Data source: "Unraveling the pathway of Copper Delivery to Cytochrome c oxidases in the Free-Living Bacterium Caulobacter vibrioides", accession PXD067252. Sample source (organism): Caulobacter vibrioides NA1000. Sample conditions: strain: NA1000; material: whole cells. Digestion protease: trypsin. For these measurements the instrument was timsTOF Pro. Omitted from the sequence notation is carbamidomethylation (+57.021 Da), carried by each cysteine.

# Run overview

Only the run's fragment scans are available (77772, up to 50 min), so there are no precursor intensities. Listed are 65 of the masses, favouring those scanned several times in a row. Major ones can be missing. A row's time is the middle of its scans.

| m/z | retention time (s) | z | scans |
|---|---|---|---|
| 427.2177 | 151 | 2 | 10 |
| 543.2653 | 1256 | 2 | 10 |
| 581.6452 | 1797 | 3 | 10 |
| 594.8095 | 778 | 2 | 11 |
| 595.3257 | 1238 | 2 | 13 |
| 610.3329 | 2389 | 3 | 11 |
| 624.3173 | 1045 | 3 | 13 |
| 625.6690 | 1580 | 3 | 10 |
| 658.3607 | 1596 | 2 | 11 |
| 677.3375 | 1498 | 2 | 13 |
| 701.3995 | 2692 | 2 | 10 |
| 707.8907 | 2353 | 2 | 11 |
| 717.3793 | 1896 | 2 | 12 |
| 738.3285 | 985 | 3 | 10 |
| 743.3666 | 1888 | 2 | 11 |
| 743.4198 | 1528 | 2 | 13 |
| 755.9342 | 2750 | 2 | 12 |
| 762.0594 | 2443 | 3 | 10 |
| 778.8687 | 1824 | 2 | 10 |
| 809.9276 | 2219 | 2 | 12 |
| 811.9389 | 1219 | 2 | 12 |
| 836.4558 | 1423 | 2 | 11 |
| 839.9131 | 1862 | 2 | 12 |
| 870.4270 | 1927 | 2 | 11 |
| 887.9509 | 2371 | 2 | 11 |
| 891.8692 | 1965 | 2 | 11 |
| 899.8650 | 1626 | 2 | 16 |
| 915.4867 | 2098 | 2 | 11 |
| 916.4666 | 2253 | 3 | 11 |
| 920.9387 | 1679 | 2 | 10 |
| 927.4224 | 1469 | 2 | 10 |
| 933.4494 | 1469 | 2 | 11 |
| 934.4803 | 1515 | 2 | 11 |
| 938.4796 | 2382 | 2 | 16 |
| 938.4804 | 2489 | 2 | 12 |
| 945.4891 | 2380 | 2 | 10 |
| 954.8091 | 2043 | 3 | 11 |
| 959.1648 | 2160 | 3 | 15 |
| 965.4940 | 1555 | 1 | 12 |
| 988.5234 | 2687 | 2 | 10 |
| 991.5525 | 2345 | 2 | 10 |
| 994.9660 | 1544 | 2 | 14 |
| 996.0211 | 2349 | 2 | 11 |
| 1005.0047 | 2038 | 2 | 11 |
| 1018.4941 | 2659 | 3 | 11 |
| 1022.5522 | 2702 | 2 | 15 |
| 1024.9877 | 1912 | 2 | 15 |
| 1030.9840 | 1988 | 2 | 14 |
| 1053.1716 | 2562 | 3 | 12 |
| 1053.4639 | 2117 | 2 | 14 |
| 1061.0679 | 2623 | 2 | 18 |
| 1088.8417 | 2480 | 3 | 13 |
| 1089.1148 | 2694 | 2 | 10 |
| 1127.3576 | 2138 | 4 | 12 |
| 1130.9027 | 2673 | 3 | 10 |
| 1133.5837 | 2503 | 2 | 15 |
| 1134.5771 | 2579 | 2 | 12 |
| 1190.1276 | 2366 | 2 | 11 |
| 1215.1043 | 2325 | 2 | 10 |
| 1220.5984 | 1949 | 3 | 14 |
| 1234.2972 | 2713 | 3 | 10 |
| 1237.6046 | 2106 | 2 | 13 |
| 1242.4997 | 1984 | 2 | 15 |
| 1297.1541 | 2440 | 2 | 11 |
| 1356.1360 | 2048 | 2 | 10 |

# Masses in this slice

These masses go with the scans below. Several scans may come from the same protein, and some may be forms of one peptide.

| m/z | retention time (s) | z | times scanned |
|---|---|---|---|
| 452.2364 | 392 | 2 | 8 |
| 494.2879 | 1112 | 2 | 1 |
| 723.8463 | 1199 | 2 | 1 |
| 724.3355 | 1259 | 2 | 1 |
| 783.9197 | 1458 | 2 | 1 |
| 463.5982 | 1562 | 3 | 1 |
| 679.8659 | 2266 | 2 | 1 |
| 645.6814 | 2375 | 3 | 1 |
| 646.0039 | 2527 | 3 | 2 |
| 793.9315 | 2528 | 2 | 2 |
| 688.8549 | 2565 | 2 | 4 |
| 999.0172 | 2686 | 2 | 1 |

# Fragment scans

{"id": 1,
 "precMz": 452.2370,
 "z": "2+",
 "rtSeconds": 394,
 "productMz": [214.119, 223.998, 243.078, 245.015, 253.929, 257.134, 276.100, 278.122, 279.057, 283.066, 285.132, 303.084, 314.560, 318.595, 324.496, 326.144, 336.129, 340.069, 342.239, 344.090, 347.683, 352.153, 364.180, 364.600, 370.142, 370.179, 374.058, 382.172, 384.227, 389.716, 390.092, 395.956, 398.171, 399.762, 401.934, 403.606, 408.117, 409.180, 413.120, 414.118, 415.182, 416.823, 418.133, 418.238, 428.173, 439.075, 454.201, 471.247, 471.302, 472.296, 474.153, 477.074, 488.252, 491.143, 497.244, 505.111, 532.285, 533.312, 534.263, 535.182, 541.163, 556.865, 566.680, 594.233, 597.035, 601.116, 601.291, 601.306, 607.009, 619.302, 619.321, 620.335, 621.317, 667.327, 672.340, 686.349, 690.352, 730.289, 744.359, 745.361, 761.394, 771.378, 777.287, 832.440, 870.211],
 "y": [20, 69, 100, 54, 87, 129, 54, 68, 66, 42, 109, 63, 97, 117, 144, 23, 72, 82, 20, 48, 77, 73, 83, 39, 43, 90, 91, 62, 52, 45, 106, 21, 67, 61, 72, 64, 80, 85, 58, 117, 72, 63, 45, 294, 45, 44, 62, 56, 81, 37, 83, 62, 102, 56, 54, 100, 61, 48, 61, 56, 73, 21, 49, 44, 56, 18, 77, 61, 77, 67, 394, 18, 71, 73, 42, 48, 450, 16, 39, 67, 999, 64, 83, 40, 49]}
Fragment assignments:
- 214.119: b3
- 418.238: y4
- 532.285: y5
- 601.306: y6-18
- 619.321: y6
- 672.340: y7-18
- 690.352: y7
- 744.359: y8-17
- 761.394: y8
- 832.440: y9
Best hit: AAAASNATAR [0.65]; or AAAASNAATR [0.25]

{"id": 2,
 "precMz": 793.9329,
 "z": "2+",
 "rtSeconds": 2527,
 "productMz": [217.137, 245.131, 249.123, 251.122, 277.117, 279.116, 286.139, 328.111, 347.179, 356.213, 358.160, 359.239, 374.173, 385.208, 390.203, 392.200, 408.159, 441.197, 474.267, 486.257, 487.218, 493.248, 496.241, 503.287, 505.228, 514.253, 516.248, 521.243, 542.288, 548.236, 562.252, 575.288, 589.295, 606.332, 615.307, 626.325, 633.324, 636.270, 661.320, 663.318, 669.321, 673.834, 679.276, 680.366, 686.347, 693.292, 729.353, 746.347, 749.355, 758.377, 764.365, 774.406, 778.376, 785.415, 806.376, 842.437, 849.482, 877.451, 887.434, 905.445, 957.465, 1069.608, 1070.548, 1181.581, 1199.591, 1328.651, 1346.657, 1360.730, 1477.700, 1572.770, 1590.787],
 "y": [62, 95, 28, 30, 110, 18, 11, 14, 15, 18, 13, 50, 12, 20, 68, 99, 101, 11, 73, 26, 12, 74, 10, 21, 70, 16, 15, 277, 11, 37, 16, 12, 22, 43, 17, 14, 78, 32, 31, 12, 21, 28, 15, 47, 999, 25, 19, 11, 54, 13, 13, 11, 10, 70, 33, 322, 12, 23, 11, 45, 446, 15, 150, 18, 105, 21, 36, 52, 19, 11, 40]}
Fragment assignments: nothing assigned
Best hit: unassigned

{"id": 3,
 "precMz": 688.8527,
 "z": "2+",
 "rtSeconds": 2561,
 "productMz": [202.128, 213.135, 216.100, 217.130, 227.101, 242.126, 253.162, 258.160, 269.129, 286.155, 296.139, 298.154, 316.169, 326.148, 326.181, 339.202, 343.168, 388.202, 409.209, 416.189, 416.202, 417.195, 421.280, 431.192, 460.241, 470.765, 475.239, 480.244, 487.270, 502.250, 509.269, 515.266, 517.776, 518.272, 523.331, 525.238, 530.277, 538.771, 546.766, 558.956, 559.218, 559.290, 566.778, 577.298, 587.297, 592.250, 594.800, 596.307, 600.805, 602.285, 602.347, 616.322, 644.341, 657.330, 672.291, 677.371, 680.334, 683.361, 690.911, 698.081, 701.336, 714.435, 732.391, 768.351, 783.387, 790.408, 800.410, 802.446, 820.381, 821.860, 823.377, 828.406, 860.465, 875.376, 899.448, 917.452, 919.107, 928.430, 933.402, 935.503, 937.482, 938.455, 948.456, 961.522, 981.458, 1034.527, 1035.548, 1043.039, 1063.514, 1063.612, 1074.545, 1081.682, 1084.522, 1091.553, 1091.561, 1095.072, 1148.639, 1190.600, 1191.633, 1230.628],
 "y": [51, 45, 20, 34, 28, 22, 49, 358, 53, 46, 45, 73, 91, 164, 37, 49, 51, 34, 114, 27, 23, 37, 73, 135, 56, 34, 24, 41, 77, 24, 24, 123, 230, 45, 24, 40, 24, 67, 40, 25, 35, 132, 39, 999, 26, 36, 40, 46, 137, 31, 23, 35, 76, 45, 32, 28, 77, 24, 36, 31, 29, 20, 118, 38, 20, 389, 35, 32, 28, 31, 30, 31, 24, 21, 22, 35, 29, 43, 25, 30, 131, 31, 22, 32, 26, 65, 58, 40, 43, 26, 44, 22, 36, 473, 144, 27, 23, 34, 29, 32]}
Fragment assignments:
- 258.160: a2
- 286.155: b2
- 409.209: y3
- 431.192: PAFD internal
- 460.241: y9-18^2+
- 480.244: y4
- 517.776: y10^2+
- 559.290: y5-18
- 577.298: y5
- 587.297: b5
- 680.334: parent-17^2+
- 701.336: b7
- 790.408: y8
- 800.410: b8
- 937.482: y9
- 1034.527: y10
- 1091.553: y11
Best hit: WVGPFGGVPAFDK [0.99]

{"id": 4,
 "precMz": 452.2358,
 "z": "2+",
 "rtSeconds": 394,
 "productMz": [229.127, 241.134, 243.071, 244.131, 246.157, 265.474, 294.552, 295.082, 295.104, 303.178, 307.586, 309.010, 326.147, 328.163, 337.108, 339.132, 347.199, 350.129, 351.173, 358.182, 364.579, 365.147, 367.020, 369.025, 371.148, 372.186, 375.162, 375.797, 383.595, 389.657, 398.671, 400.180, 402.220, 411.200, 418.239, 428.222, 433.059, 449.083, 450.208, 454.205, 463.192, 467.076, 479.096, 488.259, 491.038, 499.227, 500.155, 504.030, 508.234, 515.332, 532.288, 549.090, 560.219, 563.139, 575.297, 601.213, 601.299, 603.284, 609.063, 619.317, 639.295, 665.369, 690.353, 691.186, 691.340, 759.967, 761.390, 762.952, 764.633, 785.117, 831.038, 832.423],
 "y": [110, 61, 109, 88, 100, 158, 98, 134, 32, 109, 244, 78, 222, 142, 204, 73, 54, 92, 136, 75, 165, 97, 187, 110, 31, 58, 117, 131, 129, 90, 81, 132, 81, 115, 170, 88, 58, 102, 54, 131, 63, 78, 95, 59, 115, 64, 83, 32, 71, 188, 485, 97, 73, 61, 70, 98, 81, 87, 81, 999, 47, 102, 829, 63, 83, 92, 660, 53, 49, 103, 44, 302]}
Fragment assignments:
- 229.127: y2-17
- 244.131: ATA internal
- 246.157: y2
- 347.199: y3
- 372.186: b5
- 418.239: y4
- 532.288: y5
- 601.299: y6-18
- 619.317: y6
- 690.353: y7
- 761.390: y8
- 832.423: y9
Best hit: AAAASNATAR [0.95]; or AAAASNAATR [0.05]

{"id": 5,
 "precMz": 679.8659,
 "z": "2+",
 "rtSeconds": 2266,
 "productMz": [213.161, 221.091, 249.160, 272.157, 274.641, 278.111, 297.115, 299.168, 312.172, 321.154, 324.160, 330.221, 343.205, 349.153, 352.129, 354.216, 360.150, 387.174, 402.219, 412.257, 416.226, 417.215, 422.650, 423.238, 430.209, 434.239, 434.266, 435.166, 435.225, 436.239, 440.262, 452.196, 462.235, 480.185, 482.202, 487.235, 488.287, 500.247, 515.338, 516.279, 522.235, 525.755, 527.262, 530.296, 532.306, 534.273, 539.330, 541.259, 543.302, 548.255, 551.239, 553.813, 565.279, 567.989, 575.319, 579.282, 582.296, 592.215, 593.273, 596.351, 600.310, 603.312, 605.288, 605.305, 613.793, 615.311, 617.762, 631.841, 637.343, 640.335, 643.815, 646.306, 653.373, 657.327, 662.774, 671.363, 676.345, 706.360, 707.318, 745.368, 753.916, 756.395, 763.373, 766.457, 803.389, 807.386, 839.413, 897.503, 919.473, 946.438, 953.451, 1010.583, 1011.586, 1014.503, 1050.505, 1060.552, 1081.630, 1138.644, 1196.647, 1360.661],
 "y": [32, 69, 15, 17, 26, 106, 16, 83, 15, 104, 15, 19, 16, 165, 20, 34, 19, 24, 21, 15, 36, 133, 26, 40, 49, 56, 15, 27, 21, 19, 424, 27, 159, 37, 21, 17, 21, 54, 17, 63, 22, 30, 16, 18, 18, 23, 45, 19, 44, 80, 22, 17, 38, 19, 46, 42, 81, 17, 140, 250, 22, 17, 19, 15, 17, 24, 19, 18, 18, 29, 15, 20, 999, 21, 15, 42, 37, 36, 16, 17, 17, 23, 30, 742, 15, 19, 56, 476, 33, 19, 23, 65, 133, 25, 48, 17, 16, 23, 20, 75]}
Fragment assignments:
- 221.091: b2
- 278.111: b3
- 321.154: a4
- 343.205: y3
- 349.153: b4
- 423.238: y4-17
- 434.239: a5
- 440.262: y4
- 462.235: b5
- 539.330: y5
- 565.279: a6
- 593.273: b6
- 596.351: y6
- 653.373: y7
- 671.363: parent-17^2+
- 706.360: b7
- 745.368: b8-18
- 763.373: b8
- 766.457: y8
- 897.503: y9
- 919.473: b10
- 1010.583: y10
- 1081.630: y11
- 1138.644: y12
Best hit: YGGALMLGGVPAPR [0.99]

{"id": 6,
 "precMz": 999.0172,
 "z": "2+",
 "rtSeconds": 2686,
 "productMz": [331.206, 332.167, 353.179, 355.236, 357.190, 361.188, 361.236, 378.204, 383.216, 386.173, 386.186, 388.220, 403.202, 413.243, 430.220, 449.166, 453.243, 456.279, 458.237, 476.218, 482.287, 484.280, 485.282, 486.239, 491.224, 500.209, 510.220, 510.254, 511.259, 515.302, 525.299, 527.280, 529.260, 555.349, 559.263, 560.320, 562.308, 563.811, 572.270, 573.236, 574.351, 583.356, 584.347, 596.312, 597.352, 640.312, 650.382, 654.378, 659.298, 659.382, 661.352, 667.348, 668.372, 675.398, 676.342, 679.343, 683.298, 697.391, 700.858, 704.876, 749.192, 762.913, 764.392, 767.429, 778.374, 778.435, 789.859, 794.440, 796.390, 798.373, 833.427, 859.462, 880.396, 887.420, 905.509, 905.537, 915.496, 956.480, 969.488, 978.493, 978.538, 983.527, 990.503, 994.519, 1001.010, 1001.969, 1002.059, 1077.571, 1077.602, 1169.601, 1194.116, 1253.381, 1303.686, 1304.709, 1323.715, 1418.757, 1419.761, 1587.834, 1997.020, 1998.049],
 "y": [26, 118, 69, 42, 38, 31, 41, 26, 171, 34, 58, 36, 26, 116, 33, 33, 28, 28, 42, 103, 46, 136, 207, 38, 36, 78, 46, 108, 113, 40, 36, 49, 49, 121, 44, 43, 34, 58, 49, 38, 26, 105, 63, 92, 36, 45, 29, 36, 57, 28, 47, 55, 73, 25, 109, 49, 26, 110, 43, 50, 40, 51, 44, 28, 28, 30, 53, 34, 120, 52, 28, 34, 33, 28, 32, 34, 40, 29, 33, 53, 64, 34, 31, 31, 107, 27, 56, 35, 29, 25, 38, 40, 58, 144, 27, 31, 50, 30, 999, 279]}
Fragment assignments:
- 361.188: b3
- 383.216: y3
- 476.218: b4
- 525.299: y5
- 572.270: b5-17
- 659.298: b6-17
- 661.352: y13^2+
- 676.342: b6
- 704.876: y14^2+
- 796.390: y8
- 859.462: y17-18^2+
- 990.503: parent-17^2+
- 1077.571: y11
- 1303.686: y13-18
- 1997.020: parent
Best hit: FNVDLSPFPALEAAAAHAR [0.90]

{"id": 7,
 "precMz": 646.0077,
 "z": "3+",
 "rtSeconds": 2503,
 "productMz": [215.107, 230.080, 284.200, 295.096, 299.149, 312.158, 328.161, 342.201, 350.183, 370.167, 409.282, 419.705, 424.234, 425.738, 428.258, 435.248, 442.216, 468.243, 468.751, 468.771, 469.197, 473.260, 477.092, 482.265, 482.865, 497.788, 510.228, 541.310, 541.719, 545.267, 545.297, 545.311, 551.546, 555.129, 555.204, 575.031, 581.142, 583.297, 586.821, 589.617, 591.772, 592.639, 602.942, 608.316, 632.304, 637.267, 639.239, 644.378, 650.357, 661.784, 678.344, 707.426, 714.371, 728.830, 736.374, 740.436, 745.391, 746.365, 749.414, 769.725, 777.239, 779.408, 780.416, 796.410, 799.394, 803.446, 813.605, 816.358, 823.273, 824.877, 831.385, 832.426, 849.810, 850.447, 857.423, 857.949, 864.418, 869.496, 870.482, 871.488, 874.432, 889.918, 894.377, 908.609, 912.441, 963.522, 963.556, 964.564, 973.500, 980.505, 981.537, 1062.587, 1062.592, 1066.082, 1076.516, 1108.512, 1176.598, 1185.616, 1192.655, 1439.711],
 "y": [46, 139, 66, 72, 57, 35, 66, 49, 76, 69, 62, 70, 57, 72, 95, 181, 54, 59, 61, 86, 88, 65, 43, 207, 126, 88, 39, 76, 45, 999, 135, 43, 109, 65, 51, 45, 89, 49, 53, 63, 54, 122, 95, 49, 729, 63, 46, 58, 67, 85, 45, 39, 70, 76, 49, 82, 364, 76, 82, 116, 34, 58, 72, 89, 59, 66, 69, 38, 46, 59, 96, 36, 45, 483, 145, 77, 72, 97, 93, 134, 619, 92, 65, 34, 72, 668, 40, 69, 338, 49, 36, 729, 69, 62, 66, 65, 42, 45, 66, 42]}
Fragment assignments:
- 284.200: ALV internal
- 473.260: b10-18^2+
- 482.265: b10^2+
- 545.267: y5
- 632.304: y6
- 745.391: y7
- 779.408: b8
- 832.426: b9-18
- 850.447: b9
- 874.432: y8
- 963.522: b10
- 973.500: y9
- 1062.592: b11
Best hit: TLAHN(+0.98)GLAALVELSPDTGR [0.80]

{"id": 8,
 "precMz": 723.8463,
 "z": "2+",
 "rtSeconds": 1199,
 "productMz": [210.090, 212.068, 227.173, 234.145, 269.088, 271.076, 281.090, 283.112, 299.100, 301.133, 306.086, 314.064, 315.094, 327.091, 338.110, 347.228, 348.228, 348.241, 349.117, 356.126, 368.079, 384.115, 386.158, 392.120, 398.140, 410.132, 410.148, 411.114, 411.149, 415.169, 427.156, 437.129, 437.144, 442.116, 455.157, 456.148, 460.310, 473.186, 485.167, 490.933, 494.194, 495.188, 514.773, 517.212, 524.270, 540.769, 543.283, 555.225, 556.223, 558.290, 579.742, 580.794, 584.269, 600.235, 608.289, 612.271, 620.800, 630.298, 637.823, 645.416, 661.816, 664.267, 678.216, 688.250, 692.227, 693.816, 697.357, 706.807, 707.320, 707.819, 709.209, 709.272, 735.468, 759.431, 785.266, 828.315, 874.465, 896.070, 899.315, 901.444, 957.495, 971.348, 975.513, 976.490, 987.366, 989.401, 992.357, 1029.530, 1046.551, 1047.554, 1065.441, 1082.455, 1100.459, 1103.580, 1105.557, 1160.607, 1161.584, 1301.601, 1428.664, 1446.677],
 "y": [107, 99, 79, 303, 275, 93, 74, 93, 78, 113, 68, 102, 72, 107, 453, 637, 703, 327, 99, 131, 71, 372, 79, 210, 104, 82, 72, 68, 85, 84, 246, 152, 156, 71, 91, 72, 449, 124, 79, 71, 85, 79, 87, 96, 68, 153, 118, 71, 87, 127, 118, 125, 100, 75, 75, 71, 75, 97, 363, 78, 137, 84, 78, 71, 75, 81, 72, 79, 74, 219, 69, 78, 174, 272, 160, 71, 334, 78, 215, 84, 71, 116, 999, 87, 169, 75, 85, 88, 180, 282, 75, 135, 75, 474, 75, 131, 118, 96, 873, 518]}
Fragment assignments:
- 234.145: y2
- 269.088: b3-18
- 327.091: b4-17
- 347.228: y3
- 384.115: b5-17
- 455.157: b6-17
- 460.310: y4
- 514.773: y10-18^2+
- 543.283: y11-18^2+
- 555.225: b7-18
- 580.794: y12^2+
- 637.823: y13^2+
- 688.250: b8
- 759.431: y7
- 785.266: b9-17
- 874.465: y8
- 899.315: b10-17
- 957.495: y9-18
- 975.513: y9
- 987.366: b11
- 1029.530: y10-17
- 1046.551: y10
- 1082.455: b12-18
- 1100.459: b12
- 1103.580: y11
- 1160.607: y12
- 1446.677: parent
Best hit: GDNGGATDNNAIISK [0.99]

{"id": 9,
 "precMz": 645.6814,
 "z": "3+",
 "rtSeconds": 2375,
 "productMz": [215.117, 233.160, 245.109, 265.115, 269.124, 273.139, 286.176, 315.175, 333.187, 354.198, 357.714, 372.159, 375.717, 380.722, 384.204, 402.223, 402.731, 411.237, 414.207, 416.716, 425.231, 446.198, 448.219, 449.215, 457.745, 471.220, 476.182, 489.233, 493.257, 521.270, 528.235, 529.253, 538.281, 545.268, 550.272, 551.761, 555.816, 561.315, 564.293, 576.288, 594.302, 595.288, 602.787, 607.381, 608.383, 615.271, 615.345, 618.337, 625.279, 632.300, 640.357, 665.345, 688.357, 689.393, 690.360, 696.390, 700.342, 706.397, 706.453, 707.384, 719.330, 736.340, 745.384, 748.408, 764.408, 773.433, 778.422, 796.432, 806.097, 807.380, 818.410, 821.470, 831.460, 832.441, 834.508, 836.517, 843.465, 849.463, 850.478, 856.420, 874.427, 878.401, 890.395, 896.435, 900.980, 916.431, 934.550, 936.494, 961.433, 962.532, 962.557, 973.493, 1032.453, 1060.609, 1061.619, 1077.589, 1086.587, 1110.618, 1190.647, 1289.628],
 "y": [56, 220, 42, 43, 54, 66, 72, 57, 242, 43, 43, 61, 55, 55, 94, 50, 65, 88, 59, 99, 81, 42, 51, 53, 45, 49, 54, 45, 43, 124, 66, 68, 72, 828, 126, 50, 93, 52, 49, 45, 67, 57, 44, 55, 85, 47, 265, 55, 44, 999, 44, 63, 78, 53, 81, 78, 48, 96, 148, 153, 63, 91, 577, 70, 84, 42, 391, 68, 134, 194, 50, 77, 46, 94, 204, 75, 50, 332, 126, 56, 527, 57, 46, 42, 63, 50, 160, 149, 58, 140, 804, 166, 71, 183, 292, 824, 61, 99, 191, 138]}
Fragment assignments:
- 215.117: y2-17
- 273.139: y5^2+
- 286.176: b3
- 315.175: y3-18
- 333.187: y3
- 354.198: b7^2+
- 416.716: b9-17^2+
- 425.231: b9^2+
- 448.219: y4
- 528.235: y5-17
- 545.268: y5
- 576.288: b6-18
- 594.302: b6
- 615.271: y6-17
- 632.300: y6
- 690.360: b7-17
- 707.384: b7
- 745.384: y7
- 778.422: b8
- 831.460: b9-18
- 832.441: b9-17
- 849.463: b9
- 856.420: y8-18
- 874.427: y8
- 934.550: a10
- 962.532: b10
- 973.493: y9
- 1061.619: b11
- 1086.587: y10
- 1190.647: b12
Best hit: TLAHNGLAALVELSPDTGR [0.99]
Probable co-eluting peptide: IVDGAGAVTFLVK, charge 2, m/z 645.38; its peaks: y5 607.381, y6 706.453, y8 834.508, y11 1077.589

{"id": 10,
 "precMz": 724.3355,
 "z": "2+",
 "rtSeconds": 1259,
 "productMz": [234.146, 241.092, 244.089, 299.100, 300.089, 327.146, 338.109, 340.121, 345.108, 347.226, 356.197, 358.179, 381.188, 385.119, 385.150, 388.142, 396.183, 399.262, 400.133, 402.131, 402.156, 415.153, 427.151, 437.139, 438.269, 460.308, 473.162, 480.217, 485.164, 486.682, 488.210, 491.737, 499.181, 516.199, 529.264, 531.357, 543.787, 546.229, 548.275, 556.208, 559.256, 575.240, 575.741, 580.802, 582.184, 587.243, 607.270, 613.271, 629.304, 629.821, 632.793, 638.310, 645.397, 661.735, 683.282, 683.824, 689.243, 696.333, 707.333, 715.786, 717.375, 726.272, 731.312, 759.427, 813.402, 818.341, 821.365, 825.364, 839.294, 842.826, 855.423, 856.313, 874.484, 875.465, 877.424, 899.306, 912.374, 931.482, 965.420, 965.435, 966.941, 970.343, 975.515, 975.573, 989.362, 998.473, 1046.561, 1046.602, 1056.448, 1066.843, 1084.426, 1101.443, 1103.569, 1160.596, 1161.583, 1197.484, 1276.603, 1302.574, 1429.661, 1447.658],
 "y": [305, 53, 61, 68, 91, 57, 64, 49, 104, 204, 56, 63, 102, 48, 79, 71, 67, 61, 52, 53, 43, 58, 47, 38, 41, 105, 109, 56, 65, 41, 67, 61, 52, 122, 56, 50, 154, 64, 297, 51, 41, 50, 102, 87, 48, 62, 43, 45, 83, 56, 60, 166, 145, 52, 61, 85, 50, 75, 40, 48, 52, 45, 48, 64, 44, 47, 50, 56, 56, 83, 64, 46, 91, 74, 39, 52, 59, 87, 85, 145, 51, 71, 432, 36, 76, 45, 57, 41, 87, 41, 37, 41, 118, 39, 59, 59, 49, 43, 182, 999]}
Compared with scan 8, this peptide measures about 0.98 Da heavier. The peaks in common include scan 8's y4, y7, y8, y9, y10, y11, y12 and y12^2+. Moved by the same mass, divided by the ion's charge: that scan's b8 to 689.243, b12 to 1101.443, y13^2+ to 638.310.
Fragment assignments:
- 234.146: y2
- 345.108: b4
- 347.226: y3
- 402.131: b5
- 460.308: y4
- 473.162: b6
- 531.357: y5
- 543.787: y11-17^2+
- 556.208: b7-18
- 580.802: y12^2+
- 629.304: y13-18^2+
- 638.310: y13^2+
- 645.397: y6
- 689.243: b8
- 759.427: y7
- 874.484: y8
- 899.306: b10-18
- 970.343: b11-18
- 975.515: y9
- 1046.561: y10
- 1084.426: b12-17
- 1101.443: b12
- 1103.569: y11
- 1160.596: y12
- 1197.484: b13-17
Best hit: GDN(+0.98)GGATDNNAIISK [0.95]

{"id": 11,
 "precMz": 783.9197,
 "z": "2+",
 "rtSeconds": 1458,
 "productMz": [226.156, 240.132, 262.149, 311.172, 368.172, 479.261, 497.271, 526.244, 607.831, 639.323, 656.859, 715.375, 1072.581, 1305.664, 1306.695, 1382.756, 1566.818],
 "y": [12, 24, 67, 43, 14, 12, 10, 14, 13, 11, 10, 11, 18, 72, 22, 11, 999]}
Fragment assignments:
- 262.149: y2
- 368.172: b3
- 526.244: b5
- 639.323: b6
- 715.375: y7
- 1305.664: b13
Best hit: VHMASIGRPLAGDSR [0.90]

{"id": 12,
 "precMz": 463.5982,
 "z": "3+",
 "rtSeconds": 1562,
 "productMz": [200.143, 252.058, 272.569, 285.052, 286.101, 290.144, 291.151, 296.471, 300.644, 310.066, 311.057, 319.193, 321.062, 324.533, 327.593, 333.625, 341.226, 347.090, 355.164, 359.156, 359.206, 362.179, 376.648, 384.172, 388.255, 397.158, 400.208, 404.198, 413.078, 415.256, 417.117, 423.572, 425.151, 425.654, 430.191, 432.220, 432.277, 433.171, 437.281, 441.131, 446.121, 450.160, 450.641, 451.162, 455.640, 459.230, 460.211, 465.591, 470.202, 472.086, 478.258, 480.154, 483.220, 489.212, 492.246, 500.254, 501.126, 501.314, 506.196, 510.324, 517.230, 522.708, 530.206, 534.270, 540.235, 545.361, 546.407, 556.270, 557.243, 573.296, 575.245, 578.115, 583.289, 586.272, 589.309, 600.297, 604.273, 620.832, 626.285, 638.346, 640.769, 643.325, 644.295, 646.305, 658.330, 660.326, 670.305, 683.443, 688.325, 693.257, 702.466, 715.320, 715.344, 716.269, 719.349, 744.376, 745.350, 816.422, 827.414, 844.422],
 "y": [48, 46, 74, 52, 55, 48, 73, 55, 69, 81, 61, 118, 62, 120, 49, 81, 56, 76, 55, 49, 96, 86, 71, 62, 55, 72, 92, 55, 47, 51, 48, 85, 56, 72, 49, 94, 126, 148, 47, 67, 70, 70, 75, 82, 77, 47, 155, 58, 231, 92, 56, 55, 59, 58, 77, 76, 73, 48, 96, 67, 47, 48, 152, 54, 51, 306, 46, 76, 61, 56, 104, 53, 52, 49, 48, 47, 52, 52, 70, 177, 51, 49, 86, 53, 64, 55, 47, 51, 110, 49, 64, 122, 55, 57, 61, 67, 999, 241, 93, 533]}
Fragment assignments:
- 319.193: y3
- 415.256: y4-17
- 432.277: y4
- 460.211: RDTS internal
- 483.220: b4-17
- 500.254: b4
- 545.361: y5
- 583.289: b5-18
- 638.346: y12^2+
- 660.326: a6
- 670.305: b6-18
- 683.443: y7-18
- 688.325: b6
- 745.350: b7
- 816.422: a8
- 844.422: b8
Best hit: LDRDTSGVILTAK [0.99]

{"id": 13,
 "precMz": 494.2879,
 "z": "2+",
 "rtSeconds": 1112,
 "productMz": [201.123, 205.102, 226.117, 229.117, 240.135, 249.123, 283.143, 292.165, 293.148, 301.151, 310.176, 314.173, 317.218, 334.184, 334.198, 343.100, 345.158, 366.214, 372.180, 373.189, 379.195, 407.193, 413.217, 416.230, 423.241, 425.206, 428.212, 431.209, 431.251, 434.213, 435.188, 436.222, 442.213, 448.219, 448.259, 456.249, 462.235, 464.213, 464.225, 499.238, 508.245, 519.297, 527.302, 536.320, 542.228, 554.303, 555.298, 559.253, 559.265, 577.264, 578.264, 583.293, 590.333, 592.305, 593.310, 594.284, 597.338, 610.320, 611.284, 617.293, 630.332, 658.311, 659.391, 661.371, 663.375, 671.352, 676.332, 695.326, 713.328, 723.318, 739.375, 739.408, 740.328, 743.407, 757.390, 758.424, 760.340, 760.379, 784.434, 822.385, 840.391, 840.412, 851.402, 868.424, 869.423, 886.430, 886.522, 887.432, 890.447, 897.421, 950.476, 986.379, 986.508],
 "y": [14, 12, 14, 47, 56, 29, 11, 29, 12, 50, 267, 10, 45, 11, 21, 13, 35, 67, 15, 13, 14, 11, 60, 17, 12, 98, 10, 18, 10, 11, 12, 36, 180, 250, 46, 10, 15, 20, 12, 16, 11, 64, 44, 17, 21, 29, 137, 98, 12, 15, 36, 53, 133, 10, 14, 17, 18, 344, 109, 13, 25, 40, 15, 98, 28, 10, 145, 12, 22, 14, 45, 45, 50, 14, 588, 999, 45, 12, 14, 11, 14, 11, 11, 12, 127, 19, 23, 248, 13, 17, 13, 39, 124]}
Fragment assignments:
- 240.135: PAA internal
- 310.176: b3-17
- 317.218: y3
- 345.158: AAAM internal
- 373.189: AMLG internal
- 442.213: PAAAM internal
- 448.259: y4
- 519.297: y5
- 555.298: PAAAML internal
- 590.333: y6
- 661.371: y7
- 671.352: b7
- 758.424: y8
- 784.434: b8
- 886.522: y9
Best hit: TKPAAAMLGK [0.99]
Probable co-eluting peptide: VEFGKDYK, charge 2, m/z 493.25; its peaks: b2 229.117, y3 425.206, y5 610.320, b6 676.332, y6 757.390, y7 886.430

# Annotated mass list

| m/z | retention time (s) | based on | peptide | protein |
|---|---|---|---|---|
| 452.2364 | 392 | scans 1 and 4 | AAAASNATAR | Peptidyl-dipeptidase DCP (A0A0H3CG38) |
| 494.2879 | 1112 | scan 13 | TKPAAAMLGK | Ribosomal large subunit pseudouridine synthase C (A0A0H3C7P0) |
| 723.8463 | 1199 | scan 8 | GDNGGATDNNAIISK | Peptidyl-dipeptidase DCP (A0A0H3CG38) |
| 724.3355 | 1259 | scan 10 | GDN(+0.98)GGATDNNAIISK | Peptidyl-dipeptidase DCP (A0A0H3CG38) |
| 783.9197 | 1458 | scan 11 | VHMASIGRPLAGDSR | Ribosomal large subunit pseudouridine synthase C (A0A0H3C7P0) |
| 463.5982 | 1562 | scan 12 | LDRDTSGVILTAK | Ribosomal large subunit pseudouridine synthase C (A0A0H3C7P0) |
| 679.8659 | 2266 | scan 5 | YGGALMLGGVPAPR | Ribosomal large subunit pseudouridine synthase C (A0A0H3C7P0) |
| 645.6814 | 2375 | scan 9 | TLAHNGLAALVELSPDTGR | Ribosomal large subunit pseudouridine synthase C (A0A0H3C7P0) |
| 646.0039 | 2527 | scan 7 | TLAHN(+0.98)GLAALVELSPDTGR (uncertain) | Ribosomal large subunit pseudouridine synthase C (A0A0H3C7P0), if the peptide is right |
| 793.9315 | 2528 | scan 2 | not assigned | - |
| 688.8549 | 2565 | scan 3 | WVGPFGGVPAFDK | Peptidyl-dipeptidase DCP (A0A0H3CG38) |
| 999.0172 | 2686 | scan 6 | FNVDLSPFPALEAAAAHAR | Maleylpyruvate isomerase (A0A0H3CFM6) |

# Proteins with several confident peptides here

- Scans 3, 4, 8 and 10: 3 peptides of Peptidyl-dipeptidase DCP (CCNA_03816, A0A0H3CG38). These scans cover residues 36-48, 226-235 and 274-288 of its 708 residues. Scan 1 may belong here too.
- Scans 5, 9, 11, 12 and 13: 5 peptides of Ribosomal large subunit pseudouridine synthase C (CCNA_01343, A0A0H3C7P0). These scans cover residues 85-107, 167-185 and 191-219 of its 270 residues. Scan 7 may belong here too.